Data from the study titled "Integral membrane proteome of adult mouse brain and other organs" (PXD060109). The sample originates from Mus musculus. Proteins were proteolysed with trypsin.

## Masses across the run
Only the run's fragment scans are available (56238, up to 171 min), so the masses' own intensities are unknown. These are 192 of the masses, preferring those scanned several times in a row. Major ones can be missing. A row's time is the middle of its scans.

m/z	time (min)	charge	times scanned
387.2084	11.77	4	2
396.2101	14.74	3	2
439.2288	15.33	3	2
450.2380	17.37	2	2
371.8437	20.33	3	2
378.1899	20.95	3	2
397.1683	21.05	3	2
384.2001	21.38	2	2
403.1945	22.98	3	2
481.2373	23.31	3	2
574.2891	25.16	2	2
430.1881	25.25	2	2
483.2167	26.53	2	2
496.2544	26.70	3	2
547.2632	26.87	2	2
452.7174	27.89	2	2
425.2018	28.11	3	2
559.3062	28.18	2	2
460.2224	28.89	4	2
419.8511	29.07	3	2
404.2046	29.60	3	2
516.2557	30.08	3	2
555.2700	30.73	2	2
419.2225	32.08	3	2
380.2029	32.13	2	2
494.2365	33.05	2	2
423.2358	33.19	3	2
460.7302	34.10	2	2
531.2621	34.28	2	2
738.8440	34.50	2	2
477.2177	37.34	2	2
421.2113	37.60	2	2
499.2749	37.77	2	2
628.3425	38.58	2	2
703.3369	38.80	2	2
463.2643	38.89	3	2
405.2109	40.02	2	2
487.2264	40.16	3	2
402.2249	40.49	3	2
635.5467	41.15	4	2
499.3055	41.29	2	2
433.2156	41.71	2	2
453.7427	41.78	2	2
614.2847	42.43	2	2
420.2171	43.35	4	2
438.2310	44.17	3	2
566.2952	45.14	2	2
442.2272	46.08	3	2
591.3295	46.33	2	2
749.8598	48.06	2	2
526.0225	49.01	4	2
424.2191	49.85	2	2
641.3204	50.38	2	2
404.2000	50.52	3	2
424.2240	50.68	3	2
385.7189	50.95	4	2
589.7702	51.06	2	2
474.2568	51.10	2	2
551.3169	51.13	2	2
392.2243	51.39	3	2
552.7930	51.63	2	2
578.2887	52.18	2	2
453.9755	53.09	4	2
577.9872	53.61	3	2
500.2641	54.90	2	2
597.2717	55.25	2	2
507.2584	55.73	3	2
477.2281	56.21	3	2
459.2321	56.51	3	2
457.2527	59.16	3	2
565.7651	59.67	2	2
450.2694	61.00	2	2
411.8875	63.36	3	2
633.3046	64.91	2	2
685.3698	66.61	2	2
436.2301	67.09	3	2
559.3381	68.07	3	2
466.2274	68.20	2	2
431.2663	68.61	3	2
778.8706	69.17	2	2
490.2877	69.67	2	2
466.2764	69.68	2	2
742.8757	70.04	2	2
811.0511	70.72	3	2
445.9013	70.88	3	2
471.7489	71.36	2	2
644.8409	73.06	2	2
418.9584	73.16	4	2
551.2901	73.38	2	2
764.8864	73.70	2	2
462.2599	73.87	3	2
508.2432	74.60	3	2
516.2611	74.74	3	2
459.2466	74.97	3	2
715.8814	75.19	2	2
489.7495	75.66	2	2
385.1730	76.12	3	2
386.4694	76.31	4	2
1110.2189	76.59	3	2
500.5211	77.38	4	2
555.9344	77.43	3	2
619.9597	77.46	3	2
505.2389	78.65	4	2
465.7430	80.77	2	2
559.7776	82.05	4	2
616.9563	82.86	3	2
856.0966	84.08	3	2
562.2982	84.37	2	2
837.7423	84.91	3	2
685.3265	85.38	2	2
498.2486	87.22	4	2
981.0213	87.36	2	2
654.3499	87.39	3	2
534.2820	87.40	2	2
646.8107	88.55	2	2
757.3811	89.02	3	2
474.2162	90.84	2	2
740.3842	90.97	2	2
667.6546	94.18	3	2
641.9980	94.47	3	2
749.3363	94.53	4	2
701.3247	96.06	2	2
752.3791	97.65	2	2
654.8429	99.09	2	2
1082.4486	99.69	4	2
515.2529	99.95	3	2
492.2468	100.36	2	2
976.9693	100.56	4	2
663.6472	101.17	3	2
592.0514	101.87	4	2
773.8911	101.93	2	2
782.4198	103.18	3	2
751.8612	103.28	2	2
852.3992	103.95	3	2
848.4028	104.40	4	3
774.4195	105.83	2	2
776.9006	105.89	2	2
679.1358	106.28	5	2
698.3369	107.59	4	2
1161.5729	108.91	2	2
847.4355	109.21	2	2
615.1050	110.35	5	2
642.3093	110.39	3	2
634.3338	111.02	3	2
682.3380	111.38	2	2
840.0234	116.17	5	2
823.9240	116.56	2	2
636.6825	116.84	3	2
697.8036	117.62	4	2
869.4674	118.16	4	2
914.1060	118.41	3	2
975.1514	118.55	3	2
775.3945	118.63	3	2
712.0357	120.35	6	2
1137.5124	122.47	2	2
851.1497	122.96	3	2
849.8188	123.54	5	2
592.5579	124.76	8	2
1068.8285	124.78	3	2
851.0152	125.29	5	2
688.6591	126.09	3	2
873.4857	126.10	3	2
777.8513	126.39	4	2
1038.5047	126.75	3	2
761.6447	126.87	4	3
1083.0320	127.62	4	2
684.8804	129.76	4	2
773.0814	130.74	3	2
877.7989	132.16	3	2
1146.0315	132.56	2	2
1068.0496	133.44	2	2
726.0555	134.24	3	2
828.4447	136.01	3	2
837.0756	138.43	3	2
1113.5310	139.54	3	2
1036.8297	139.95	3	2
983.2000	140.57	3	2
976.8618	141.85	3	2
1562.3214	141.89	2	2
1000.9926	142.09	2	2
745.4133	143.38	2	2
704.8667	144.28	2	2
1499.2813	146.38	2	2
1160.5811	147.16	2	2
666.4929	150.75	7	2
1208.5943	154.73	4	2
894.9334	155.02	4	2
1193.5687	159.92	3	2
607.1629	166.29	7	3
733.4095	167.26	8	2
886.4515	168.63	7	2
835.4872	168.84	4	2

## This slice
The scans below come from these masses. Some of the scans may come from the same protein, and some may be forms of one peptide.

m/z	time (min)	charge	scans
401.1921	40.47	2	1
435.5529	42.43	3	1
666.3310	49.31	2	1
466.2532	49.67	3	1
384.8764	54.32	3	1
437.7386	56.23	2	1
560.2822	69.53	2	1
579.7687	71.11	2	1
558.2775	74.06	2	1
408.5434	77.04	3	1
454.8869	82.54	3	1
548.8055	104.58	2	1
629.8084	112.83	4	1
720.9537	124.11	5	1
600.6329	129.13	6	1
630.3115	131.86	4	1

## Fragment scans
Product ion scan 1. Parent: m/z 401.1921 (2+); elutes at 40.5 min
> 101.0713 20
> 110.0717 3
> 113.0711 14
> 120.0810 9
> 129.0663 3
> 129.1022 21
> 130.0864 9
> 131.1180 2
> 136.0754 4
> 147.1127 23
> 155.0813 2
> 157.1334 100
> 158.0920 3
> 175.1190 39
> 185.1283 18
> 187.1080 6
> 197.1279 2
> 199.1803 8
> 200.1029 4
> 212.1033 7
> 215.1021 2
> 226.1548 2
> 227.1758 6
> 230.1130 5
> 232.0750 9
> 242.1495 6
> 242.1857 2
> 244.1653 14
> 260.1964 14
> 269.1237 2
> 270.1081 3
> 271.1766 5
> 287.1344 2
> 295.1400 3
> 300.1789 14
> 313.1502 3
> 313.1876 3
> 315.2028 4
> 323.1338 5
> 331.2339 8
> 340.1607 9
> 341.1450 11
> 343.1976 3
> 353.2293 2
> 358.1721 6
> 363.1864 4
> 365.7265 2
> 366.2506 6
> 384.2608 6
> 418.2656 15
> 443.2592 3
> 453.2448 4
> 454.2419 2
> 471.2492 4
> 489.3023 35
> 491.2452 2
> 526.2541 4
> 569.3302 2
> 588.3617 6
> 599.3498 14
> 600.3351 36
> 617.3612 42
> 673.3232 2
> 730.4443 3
Ions assigned: y1 +K = 147.1127; y3 +SE = 363.1864; y4 +Y = 526.2541; y5 +F = 673.3232; b2 +GA = 129.0663; y1-H2O = 129.1022; y1-NH3 = 130.0864; a2 = 101.0713; F immonium = 120.0810; Y immonium = 136.0754
Potential peptides: {"GAFYSEK": "90%"}
From: Acid sphingomyelinase-like phosphodiesterase 3b (Smpdl3b, P58242)

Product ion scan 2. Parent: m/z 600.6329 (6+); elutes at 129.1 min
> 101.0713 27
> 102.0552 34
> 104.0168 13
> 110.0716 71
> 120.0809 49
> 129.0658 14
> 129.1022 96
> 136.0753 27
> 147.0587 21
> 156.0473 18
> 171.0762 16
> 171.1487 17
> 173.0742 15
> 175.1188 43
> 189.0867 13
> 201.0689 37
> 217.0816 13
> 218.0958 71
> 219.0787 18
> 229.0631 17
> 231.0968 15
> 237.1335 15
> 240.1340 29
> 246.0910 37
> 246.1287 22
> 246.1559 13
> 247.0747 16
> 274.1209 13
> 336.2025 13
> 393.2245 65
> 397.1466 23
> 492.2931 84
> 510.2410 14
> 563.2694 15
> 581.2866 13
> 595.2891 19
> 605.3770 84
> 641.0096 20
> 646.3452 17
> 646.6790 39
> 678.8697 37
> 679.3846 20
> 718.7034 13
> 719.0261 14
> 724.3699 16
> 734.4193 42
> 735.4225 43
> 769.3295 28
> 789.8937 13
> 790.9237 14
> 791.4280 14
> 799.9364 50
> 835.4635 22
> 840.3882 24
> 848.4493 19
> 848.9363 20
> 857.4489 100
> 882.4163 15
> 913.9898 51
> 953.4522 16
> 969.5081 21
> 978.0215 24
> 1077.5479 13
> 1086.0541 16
Ions assigned: none
Potential peptides: no peptide assigned

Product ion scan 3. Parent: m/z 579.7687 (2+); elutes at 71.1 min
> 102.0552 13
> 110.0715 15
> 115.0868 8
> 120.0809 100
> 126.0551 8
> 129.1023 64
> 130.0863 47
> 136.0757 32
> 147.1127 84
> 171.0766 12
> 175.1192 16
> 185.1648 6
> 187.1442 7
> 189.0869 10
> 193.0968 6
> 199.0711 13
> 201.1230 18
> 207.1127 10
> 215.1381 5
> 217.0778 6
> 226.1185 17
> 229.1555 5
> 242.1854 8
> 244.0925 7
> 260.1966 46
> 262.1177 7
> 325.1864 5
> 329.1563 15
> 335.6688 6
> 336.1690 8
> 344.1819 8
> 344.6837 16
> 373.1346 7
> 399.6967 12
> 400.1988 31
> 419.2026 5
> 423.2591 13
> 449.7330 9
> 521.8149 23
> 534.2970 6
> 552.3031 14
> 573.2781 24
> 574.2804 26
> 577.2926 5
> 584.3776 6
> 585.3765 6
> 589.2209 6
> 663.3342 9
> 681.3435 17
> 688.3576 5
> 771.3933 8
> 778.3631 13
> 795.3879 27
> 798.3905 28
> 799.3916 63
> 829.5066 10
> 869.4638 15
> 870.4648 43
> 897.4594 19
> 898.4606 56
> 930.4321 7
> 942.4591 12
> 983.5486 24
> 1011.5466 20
Ions assigned: y1 +K = 147.1127; y2 +L = 260.1966; y3 +Y = 423.2591; y4 +E = 552.3031; y5 +E = 681.3435; y6 +N = 795.3879; y7 +F = 942.4591; y1-H2O = 129.1023; y1-NH3 = 130.0863; y2-H2O = 242.1854; y4-H2O = 534.2970; y5-H2O = 663.3342; y6-NH3 = 778.3631; b2-H2O = 199.0711; b5-H2O = 589.2209; a1 = 102.0552; a2 = 189.0869; NEE internal = 373.1346; F immonium = 120.0809; Y immonium = 136.0757
Potential peptides: {"ESFNEEYLK": "99%"}
From: Acid sphingomyelinase-like phosphodiesterase 3b (Smpdl3b, P58242)

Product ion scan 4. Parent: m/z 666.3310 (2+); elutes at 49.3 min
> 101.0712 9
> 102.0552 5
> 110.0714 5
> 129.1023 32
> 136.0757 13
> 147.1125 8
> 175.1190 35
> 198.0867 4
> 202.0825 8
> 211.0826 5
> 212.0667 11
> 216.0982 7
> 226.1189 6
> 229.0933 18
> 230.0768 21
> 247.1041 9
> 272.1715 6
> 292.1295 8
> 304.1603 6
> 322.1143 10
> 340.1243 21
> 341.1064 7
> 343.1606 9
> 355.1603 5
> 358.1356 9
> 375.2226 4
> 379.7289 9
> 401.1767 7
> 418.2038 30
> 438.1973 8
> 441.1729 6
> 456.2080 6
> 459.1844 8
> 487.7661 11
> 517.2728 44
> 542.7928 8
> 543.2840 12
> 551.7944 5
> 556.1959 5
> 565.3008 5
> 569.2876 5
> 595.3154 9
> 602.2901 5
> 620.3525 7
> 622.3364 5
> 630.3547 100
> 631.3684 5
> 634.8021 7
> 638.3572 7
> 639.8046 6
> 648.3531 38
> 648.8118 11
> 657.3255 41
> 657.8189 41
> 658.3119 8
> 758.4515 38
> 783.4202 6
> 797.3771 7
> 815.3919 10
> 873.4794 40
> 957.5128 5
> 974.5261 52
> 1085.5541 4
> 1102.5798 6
Ions assigned: y1 +R = 175.1190; y2 +E = 304.1603; y3 +N = 418.2038; y4 +V = 517.2728; y5 +L = 630.3547; y6 +K = 758.4515; y6^2+ = 379.7289; y7 +D = 873.4794; y8 +T = 974.5261; y8^2+ = 487.7661; y9 +Q = 1102.5798; y9^2+ = 551.7944; y10^2+ +S = 595.3154; b2 +[Formyl]-NS = 230.0768; b3 +Q = 358.1356; b4 +T = 459.1844; b7 +DKL = 815.3919; y3-NH3 = 401.1767; y9-NH3 = 1085.5541; y9-H2O^2+ = 542.7928; y9-NH3^2+ = 543.2840; b2-H2O = 212.0667; b3-H2O = 340.1243; b3-NH3 = 341.1064; b4-H2O = 441.1729; b5-H2O = 556.1959; b7-H2O = 797.3771; a2 = 202.0825; prec-H2O^2+ = 657.3255; prec-NH3^2+ = 657.8189; SQ-H2O internal = 198.0867; SQ internal = 216.0982; VNE internal = 343.1606; Q immonium = 101.0712; E immonium = 102.0552
Potential peptides: {"[Formyl]-NSQTDKLVNER": "90%"}
From: Sodium/potassium-transporting ATPase subunit alpha-2 (Atp1a2, Q6PIE5)

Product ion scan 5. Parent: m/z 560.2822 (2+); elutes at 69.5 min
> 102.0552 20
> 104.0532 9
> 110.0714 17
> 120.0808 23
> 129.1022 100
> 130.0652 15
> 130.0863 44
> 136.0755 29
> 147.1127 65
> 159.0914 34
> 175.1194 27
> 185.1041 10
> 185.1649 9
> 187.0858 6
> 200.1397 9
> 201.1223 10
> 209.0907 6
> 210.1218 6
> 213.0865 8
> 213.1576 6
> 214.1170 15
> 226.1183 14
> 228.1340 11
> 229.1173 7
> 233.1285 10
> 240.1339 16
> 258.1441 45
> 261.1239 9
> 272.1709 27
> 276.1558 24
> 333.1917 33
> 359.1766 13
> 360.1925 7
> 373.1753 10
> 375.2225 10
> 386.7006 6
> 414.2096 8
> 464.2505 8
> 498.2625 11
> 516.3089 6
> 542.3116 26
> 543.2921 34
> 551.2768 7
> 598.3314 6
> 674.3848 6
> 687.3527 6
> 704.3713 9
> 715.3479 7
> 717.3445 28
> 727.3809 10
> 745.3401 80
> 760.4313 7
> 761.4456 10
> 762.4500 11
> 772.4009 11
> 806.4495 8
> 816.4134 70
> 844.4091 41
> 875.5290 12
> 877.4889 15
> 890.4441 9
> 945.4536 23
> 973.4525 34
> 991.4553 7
Ions assigned: y1 +K = 147.1127; y2 +E = 276.1558; y3 +V = 375.2225; y7 = 772.4009; y7^2+ = 386.7006; b1 +[Formyl]-R = 185.1041; b6 = 745.3401; b6^2+ = 373.1753; b7 +V = 844.4091; b8 +E = 973.4525; y1-H2O = 129.1022; y1-NH3 = 130.0863; y2-H2O = 258.1441; y4-H2O = 543.2921; a6 = 717.3445; a7 = 816.4134; a8 = 945.4536; prec-H2O^2+ = 551.2768; E immonium = 102.0552; Y immonium = 136.0755; W immonium = 159.0914
Potential peptides: {"[Formyl]-RYPGGWVEK": "85%"}
From: Sodium/potassium-transporting ATPase subunit alpha-2 (Atp1a2, Q6PIE5)

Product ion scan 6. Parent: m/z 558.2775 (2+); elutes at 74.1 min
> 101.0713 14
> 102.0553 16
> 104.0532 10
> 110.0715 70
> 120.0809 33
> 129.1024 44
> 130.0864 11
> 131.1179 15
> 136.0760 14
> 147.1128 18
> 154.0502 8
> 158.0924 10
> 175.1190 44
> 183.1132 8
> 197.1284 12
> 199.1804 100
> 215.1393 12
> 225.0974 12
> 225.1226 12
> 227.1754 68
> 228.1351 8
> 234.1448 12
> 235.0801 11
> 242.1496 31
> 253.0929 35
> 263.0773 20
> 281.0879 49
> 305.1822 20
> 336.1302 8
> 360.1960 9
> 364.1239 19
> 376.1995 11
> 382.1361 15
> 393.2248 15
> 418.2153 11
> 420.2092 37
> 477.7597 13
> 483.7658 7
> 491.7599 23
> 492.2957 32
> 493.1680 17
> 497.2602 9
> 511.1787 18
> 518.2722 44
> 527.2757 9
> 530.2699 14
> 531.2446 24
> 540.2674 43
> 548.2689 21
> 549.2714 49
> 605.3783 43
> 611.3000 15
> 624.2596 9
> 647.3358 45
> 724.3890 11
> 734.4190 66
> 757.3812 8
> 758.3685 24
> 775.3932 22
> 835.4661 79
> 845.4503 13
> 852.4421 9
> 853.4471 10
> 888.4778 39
Ions assigned: y1 +R = 175.1190; y3 +FA = 393.2248; y4 +V = 492.2957; y5 +I = 605.3783; y6 +E = 734.4190; y7 +T = 835.4661; b2 +[Formyl]-DH = 281.0879; b3 +T = 382.1361; b4 +E = 511.1787; b5 +I = 624.2596; y1-NH3 = 158.0924; y3-NH3 = 376.1995; y8-H2O^2+ = 477.7597; b2-H2O = 263.0773; b3-H2O = 364.1239; b4-H2O = 493.1680; a2 = 253.0929; prec-H2O^2+ = 549.2714; E immonium = 102.0553; H immonium = 110.0715; F immonium = 120.0809
Potential peptides: {"[Formyl]-DHTEIVFAR": "85%"}
From: Sodium/potassium-transporting ATPase subunit alpha-2 (Atp1a2, Q6PIE5)

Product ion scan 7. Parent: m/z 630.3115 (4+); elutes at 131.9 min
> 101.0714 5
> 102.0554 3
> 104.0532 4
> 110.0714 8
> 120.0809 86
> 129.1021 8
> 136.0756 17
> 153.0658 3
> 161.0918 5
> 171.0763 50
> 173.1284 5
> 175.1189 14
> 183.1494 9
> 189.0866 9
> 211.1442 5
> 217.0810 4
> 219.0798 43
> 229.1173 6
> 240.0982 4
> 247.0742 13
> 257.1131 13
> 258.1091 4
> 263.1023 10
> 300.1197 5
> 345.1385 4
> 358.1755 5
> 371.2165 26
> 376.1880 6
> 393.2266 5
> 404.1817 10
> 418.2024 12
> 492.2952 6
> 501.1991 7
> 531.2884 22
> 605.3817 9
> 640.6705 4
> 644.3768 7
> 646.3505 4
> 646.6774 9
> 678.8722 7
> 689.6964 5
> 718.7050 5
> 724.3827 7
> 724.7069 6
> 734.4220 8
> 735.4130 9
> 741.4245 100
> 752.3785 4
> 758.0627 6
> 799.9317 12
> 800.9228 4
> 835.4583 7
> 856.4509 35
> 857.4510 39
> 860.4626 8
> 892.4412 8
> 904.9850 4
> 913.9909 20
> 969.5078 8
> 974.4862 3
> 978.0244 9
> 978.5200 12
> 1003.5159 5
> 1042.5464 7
Relative to scan 6, this peptide measures about 1402.68 Da heavier. Shared peaks include scan 6's y1, y3, y4, y5, y6 and y7.
Ions assigned: y1 +R = 175.1189; y3 +FA = 393.2266; y4 +V = 492.2952; y5 +I = 605.3817; y6 +E = 734.4220; y7 +T = 835.4583; y11^2+ = 678.8722; y12^2+ +I = 735.4130; y13^2+ +E = 799.9317; y14^2+ +D = 857.4510; y15^2+ +L = 913.9909; y16^2+ +Q = 978.0244; y17^2+ +E = 1042.5464; y18^3+ +S = 724.3827; y19^3+ +T = 758.0627; b2 +DM = 247.0742; y15-H2O^2+ = 904.9850; y16-NH3^2+ = 969.5078; a2 = 219.0798; TS-CO internal = 161.0918; TS-H2O internal = 171.0763; TS internal = 189.0866; SE internal = 217.0810; LD internal = 229.1173; EQ-H2O internal = 240.0982; EQ internal = 258.1091; SEQ internal = 345.1385; Q immonium = 101.0714; E immonium = 102.0554; M immonium = 104.0532; H immonium = 110.0714; F immonium = 120.0809; y16^2+ iso1 = 978.5200
Potential peptides: {"DMTSEQLDEILRDHTEIVFAR": "99%"}
From: Sodium/potassium-transporting ATPase subunit alpha-2 (Atp1a2, Q6PIE5)

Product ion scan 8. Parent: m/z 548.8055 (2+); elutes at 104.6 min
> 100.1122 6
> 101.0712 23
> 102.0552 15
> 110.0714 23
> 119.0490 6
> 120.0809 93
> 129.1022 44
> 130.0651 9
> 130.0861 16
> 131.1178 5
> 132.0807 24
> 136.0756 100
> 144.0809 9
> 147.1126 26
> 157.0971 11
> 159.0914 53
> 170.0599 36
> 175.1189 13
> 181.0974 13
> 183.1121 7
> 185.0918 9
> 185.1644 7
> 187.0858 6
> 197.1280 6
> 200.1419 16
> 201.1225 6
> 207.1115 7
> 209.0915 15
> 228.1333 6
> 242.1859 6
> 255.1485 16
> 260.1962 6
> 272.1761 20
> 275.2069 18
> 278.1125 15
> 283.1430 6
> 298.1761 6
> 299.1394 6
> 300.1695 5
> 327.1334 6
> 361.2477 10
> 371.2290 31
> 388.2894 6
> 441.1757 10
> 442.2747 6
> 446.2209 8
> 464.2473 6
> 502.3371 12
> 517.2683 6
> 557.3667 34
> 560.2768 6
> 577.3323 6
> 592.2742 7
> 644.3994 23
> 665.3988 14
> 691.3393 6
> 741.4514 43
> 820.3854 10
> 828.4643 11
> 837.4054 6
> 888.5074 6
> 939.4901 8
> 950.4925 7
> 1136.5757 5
Ions assigned: y1 +K = 147.1126; y2 +L = 260.1962; b7 = 837.4054; b8 +L = 950.4925; y1-H2O = 129.1022; y1-NH3 = 130.0861; y2-H2O = 242.1859; y3-NH3 = 371.2290; b6-H2O = 691.3393; b7-NH3 = 820.3854; Q immonium = 101.0712; E immonium = 102.0552; H immonium = 110.0714
Potential peptides: {"THLDELQLK": "25%", "AHARQC[Carbamidomethyl]LLK": "15%"}
More than one peptide fits the precursor and some of the fragments.
From: Isopentenyl-diphosphate delta-isomerase 2 (Idi2, Q8BFZ6), if the peptide is right
Likely also present: WLQLTHEVEVQYYNIKK/4 at m/z 548.54, with y2 = 275.2069; b2 = 300.1695; y3 = 388.2894; y4 = 502.3371; y5 = 665.3988; y6 = 828.4643; b9 = 1136.5757

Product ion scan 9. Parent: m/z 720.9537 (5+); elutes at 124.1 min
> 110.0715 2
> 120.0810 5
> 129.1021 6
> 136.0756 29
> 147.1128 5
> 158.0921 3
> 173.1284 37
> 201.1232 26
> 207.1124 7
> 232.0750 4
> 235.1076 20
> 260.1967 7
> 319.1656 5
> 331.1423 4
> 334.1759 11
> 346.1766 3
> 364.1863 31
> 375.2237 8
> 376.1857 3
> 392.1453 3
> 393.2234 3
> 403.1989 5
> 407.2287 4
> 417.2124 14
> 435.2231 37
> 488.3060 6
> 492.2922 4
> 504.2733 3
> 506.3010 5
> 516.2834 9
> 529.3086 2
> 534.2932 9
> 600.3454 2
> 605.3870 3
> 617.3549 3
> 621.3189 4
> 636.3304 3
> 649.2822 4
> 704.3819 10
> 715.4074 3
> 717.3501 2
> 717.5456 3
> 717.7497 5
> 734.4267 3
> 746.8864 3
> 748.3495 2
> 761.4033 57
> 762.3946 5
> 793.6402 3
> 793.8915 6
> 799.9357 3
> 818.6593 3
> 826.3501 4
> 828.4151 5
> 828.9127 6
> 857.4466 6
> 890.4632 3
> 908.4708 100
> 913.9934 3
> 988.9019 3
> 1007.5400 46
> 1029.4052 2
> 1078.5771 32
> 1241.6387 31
Relative to scan 7, the neutral mass is about 1082.52 Da heavier. Shared peaks include scan 7's y3, y4, y6, y13^2+, y14^2+ and y15^2+.
Ions assigned: y3 +FAR = 393.2234; y4 +V = 492.2922; y6 +EI = 734.4267; y13^2+ = 799.9357; y14^2+ +D = 857.4466; y15^2+ +L = 913.9934; b2 +AC[Carbamidomethyl] = 232.0750; b3 +V = 331.1423; b8 = 826.3501; y1-NH3 = 158.0921; prec-H2O^5+ = 717.3501; prec-NH3^5+ = 717.5456; H immonium = 110.0715; F immonium = 120.0810; prec-NH3^5+ iso1 = 717.7497
Potential peptides: {"AC[Carbamidomethyl]VVHGSDLKDM[Oxidation]TSEQLDEILRDHTEIVFAR": "90%"}
From: Sodium/potassium-transporting ATPase subunit alpha-2 (Atp1a2, Q6PIE5)
Likely also present: SIYAVFGSEIDLK/2 at m/z 721.38, with y1 = 147.1128; b2 = 201.1232; y2 = 260.1967; b3 = 364.1863; y3 = 375.2237; b4 = 435.2231; y4 = 488.3060; b5 = 534.2932; y6 = 704.3819; y7 = 761.4033; y8 = 908.4708; y9 = 1007.5400; y10 = 1078.5771; y11 = 1241.6387

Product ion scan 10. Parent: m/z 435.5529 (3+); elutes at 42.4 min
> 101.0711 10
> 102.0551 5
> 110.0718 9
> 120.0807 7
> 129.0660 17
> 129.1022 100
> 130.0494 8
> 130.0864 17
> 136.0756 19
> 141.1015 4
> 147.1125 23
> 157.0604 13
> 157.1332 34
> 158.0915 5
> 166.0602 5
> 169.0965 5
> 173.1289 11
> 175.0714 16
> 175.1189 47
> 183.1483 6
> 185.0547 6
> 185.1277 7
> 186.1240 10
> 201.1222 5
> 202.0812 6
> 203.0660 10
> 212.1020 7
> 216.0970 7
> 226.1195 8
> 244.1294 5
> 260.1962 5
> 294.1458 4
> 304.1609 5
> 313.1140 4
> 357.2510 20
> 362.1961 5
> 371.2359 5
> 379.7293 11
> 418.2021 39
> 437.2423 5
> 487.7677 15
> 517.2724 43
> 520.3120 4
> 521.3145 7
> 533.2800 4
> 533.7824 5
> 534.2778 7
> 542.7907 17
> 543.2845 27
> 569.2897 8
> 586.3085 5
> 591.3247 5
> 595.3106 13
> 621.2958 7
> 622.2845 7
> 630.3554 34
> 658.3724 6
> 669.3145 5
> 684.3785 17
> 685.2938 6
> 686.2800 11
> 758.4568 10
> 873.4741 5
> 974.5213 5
Against scan 4, this peptide measures about 27.01 Da lighter. The peaks in common include scan 4's y4, y5, y6, y6^2+, y7, y8, y8^2+ and y10^2+. Moved by the same mass: that scan's b2 to 203.0660.
Ions assigned: y1 +R = 175.1189; y2 +E = 304.1609; y3 +N = 418.2021; y4 +V = 517.2724; y5 +L = 630.3554; y6 +K = 758.4568; y6^2+ = 379.7293; y7 +D = 873.4741; y7^2+ = 437.2423; y8 +T = 974.5213; y8^2+ = 487.7677; y10^2+ +SQ = 595.3106; b2 +N[Deamidated]S = 203.0660; y1-NH3 = 158.0915; y9-H2O^2+ = 542.7907; y9-NH3^2+ = 543.2845; y10-H2O^2+ = 586.3085; b2-H2O = 185.0547; b3-H2O = 313.1140; a2 = 175.0714; Q immonium = 101.0711; E immonium = 102.0551
Potential peptides: {"N[Deamidated]SQTDKLVNER": "98%"}
From: Sodium/potassium-transporting ATPase subunit alpha-2 (Atp1a2, Q6PIE5)

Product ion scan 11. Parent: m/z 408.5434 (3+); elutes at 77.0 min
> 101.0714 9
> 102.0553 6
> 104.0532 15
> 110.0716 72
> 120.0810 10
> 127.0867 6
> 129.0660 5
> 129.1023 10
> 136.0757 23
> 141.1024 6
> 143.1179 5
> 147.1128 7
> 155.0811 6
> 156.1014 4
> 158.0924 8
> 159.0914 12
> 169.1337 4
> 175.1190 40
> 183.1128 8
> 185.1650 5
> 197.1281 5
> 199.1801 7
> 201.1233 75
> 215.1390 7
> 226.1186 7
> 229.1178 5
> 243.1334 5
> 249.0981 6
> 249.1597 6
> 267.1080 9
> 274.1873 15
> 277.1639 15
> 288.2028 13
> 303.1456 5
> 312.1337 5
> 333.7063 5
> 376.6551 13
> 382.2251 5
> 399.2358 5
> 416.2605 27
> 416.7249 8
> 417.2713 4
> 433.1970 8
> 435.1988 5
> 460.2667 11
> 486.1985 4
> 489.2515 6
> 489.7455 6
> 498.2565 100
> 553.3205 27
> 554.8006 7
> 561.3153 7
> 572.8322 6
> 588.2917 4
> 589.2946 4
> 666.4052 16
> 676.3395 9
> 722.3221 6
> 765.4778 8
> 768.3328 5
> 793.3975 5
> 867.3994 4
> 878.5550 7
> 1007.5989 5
Ions assigned: y1 +R = 175.1190; y2 +V = 274.1873; y3 +W = 460.2667; y4 +T = 561.3153; y5 +D = 676.3395; y6^2+ +R = 416.7249; y7^2+ +Y = 498.2565; y8^2+ +L = 554.8006; b2 +DL = 229.1178; y1-NH3 = 158.0924; y7-H2O^2+ = 489.2515; y7-NH3^2+ = 489.7455; a2 = 201.1233; YRD internal = 435.1988; Y immonium = 136.0757; W immonium = 159.0914
Potential peptides: {"DLYRDTWVR": "99%"}
From: Mitochondrial fission process protein 1 (Mtfp1, Q9CRB8)

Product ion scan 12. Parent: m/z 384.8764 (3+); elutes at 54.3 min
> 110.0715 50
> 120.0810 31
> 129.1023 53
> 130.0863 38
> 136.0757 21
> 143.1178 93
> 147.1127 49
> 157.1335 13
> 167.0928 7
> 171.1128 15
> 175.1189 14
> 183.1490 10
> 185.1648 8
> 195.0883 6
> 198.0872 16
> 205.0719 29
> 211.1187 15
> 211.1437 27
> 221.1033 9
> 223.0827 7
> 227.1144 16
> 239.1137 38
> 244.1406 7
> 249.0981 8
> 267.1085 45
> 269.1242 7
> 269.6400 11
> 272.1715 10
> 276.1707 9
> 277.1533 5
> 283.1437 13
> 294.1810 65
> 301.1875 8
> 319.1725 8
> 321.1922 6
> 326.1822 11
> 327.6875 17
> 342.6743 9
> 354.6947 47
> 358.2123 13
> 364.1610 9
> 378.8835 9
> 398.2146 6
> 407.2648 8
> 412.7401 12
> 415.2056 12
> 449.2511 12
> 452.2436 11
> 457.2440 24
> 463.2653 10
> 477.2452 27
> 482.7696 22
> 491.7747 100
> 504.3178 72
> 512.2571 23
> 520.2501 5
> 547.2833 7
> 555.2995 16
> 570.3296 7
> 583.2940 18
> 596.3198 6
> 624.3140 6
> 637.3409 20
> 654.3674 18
Ions assigned: y1 +K = 147.1127; y2 +F = 294.1810; y3 +Y = 457.2440; y4 +L = 570.3296; b2 +SR = 244.1406; b4 +PG = 398.2146; b5 +N = 512.2571; b6 +A = 583.2940; y1-H2O = 129.1023; y1-NH3 = 130.0863; y2-H2O = 276.1707; y2-NH3 = 277.1533; b2-NH3 = 227.1144; b6-H2O^2+ = 283.1437; a6 = 555.2995; PGN internal = 269.1242; F immonium = 120.0810; Y immonium = 136.0757
Potential peptides: {"SRPGNALYFK": "99%"}
From: Delta-sarcoglycan (Sgcd, P82347)

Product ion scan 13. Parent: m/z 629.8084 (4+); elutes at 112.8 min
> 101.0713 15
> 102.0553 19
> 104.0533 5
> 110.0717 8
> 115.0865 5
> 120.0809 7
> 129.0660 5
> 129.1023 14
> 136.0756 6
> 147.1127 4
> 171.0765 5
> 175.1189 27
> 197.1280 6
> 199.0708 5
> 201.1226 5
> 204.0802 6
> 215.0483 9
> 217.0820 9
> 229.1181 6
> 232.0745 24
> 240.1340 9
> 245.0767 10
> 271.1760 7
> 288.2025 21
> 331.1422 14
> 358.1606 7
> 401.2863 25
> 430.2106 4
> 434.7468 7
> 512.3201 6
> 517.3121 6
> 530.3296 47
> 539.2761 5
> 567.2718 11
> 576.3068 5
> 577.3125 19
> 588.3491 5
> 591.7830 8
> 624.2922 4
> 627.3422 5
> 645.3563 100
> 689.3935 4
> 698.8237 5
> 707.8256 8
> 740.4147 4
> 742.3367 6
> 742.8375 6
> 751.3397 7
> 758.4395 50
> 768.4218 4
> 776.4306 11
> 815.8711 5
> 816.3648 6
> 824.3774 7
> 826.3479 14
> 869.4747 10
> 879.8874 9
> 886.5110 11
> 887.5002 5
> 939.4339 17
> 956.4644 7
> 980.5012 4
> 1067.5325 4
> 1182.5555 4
Compared with scan 9, this peptide measures about 1084.53 Da lighter. Shared peaks include that scan's b2, b3 and b8.
Ions assigned: y1 +R = 175.1189; y2 +L = 288.2025; y3 +I = 401.2863; y4 +E = 530.3296; y5 +D = 645.3563; y6 +L = 758.4395; b2 +AC[Carbamidomethyl] = 232.0745; b3 +V = 331.1422; b4 +V = 430.2106; b5 +H = 567.2718; b6 +G = 624.2922; b8 +SD = 826.3479; b9 +L = 939.4339; b10 +K = 1067.5325; b11 +D = 1182.5555; b11^2+ = 591.7830; b13^2+ +MT = 707.8256; b14^2+ +S = 751.3397; b16^2+ +EQ = 879.8874; y2-NH3 = 271.1760; y4-H2O = 512.3201; y5-H2O = 627.3422; y7-NH3 = 869.4747; y7-H2O^2+ = 434.7468; b13-H2O^2+ = 698.8237; b14-H2O^2+ = 742.3367; a2 = 204.0802; a5 = 539.2761; SE-H2O internal = 199.0708; DL-CO internal = 201.1226; SE internal = 217.0820; DL internal = 229.1181; DE internal = 245.0767; LDE internal = 358.1606; Q immonium = 101.0713; E immonium = 102.0553; M immonium = 104.0533; H immonium = 110.0717; b14-H2O^2+ iso1 = 742.8375
Potential peptides: {"AC[Carbamidomethyl]VVHGSDLKDMTSEQLDEILR": "99%"}
From: Sodium/potassium-transporting ATPase subunit alpha-2 (Atp1a2, Q6PIE5)

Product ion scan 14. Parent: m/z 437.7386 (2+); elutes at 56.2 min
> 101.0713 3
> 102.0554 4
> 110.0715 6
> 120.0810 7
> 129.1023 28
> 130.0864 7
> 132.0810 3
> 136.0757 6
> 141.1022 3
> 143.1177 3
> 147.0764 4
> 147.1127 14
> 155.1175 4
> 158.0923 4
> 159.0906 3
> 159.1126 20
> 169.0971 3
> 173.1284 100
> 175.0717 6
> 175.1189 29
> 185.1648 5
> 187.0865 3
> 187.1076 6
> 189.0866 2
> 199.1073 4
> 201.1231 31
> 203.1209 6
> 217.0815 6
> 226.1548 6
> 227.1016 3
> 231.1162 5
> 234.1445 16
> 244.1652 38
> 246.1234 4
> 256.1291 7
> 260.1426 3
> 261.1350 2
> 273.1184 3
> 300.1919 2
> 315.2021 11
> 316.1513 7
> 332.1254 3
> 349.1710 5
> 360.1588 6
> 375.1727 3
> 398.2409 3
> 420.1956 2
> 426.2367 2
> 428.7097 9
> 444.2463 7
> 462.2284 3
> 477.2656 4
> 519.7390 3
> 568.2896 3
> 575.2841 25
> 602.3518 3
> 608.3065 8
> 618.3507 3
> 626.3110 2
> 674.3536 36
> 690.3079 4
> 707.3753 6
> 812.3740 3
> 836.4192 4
Ions assigned: y1 +K = 147.1127; y2 +P = 244.1652; y3 +A = 315.2021; y4 +E = 444.2463; y5 +M = 575.2841; y6 +V = 674.3536; b2 +SL = 201.1231; b3 +V = 300.1919; y1-H2O = 129.1023; y1-NH3 = 130.0864; y2-H2O = 226.1548; y4-H2O = 426.2367; a2 = 173.1284; AP-CO internal = 141.1022; AP internal = 169.0971; VM-CO internal = 203.1209; VM internal = 231.1162; MEA internal = 332.1254; VME internal = 360.1588; E immonium = 102.0554
Potential peptides: {"SLVMEAPK": "99%"}
From: Delta-sarcoglycan (Sgcd, P82347)
Likely also present: ISSVSEVMKDSK/3 at m/z 437.23, with y2 = 234.1445; y3 = 349.1710; y4 = 477.2656; y5 = 608.3065; y6 = 707.3753; y7 = 836.4192

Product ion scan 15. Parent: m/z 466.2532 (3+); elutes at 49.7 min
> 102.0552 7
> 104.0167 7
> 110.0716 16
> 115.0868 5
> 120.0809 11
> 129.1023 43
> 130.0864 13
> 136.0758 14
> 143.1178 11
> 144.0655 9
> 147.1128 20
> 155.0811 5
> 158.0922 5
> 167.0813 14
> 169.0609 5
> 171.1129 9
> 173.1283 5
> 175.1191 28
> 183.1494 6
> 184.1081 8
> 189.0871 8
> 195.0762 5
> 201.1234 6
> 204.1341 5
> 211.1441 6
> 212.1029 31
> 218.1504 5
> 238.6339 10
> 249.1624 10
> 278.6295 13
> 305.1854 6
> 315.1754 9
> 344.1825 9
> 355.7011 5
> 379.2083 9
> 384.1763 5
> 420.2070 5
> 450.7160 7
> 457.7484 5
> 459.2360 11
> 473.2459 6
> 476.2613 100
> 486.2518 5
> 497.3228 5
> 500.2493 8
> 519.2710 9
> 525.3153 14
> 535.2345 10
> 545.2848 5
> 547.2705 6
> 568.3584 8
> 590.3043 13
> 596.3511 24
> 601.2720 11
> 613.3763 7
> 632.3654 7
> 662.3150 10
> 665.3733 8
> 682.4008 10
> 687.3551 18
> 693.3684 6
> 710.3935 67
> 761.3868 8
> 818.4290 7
Ions assigned: y1 +R = 175.1191; y3 +GF = 379.2083; y4 +P = 476.2613; y4^2+ = 238.6339; y5 +N = 590.3043; y6 +P = 687.3551; y6^2+ = 344.1825; b3 +ASR = 315.1754; b3^2+ = 158.0922; b5 +PI = 525.3153; b6 +A = 596.3511; b7 +N = 710.3935; b7^2+ = 355.7011; y4-NH3 = 459.2360; b7-NH3 = 693.3684; a5 = 497.3228; a6 = 568.3584; a7 = 682.4008; PG internal = 155.0811; PI-CO internal = 183.1494; NP-CO internal = 184.1081; PI internal = 211.1441; NP internal = 212.1029; F immonium = 120.0809
Potential peptides: {"ASRPIANPNPGFR": "99%"}
From: Dual specificity protein phosphatase 15 (Dusp15, Q8R4V2)

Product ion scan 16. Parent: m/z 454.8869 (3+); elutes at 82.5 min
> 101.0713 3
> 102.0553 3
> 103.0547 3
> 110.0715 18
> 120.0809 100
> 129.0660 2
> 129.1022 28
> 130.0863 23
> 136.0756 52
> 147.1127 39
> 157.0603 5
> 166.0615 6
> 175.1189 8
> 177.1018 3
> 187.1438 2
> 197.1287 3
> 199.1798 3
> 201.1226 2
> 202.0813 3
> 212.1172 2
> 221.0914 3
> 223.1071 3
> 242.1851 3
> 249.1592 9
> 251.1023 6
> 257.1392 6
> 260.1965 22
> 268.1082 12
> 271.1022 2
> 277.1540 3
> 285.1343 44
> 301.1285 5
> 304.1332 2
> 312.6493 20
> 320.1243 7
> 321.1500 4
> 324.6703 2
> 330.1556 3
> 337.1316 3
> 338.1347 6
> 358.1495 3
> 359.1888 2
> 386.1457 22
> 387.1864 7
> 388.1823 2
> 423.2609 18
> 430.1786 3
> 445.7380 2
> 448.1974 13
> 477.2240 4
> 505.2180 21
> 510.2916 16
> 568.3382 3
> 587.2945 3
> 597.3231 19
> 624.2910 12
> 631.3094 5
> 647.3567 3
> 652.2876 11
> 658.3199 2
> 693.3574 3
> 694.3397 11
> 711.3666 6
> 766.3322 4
Ions assigned: y1 +K = 147.1127; y2 +L = 260.1965; y3 +Y = 423.2609; y4 +S = 510.2916; y5 +S = 597.3231; y6 +N = 711.3666; b2 +FH = 285.1343; b3 +Y = 448.1974; b4 +G = 505.2180; b5 +F = 652.2876; b6 +N = 766.3322; y1-H2O = 129.1022; y1-NH3 = 130.0863; y2-H2O = 242.1851; y6-H2O = 693.3574; y6-NH3 = 694.3397; a2 = 257.1392; a4 = 477.2240; a5 = 624.2910; NS internal = 202.0813; YG internal = 221.0914; SY-CO internal = 223.1071; YL-CO internal = 249.1592; SY internal = 251.1023; YL internal = 277.1540; HY internal = 301.1285; SSY-H2O internal = 320.1243; SSY internal = 338.1347; HYG internal = 358.1495; H immonium = 110.0715; F immonium = 120.0809; Y immonium = 136.0756
Potential peptides: {"FHYGFNSSYLK": "99%"}
From: Epoxide hydrolase 1 (Ephx1, Q9D379)

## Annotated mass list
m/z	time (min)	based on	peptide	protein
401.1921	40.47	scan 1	GAFYSEK	Smpdl3b
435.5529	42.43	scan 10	N[Deamidated]SQTDKLVNER	Atp1a2
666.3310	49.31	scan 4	[Formyl]-NSQTDKLVNER	Atp1a2
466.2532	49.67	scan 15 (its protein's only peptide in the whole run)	ASRPIANPNPGFR	Dusp15 (rests on one peptide)
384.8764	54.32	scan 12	SRPGNALYFK	Sgcd
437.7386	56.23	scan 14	SLVMEAPK	Sgcd
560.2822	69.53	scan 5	[Formyl]-RYPGGWVEK	Atp1a2
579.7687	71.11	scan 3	ESFNEEYLK	Smpdl3b
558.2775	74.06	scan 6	[Formyl]-DHTEIVFAR	Atp1a2
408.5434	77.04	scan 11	DLYRDTWVR	Mtfp1
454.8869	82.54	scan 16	FHYGFNSSYLK	Ephx1
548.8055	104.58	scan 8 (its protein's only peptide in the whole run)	THLDELQLK (only a guess)	Idi2, if the peptide is right (rests on one peptide)
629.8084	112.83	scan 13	AC[Carbamidomethyl]VVHGSDLKDMTSEQLDEILR	Atp1a2
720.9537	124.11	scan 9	AC[Carbamidomethyl]VVHGSDLKDM[Oxidation]TSEQLDEILRDHTEIVFAR	Atp1a2
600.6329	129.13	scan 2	no label	-
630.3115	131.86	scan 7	DMTSEQLDEILRDHTEIVFAR	Atp1a2

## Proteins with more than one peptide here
- Scans 1 and 3: 2 peptides of Acid sphingomyelinase-like phosphodiesterase 3b (Smpdl3b, P58242). These scans cover residues 173-179 and 253-261 of its 456 residues.
- Scans 4, 5, 6, 7, 9, 10 and 13: 6 peptides of Sodium/potassium-transporting ATPase subunit alpha-2 (Atp1a2, Q6PIE5). These scans cover residues 659-689, 835-845 and 1008-1016 of its 1020 residues.
- Scans 12 and 14: 2 peptides of Delta-sarcoglycan (Sgcd, P82347). These scans cover residues 95-104 and 198-205 of its 289 residues.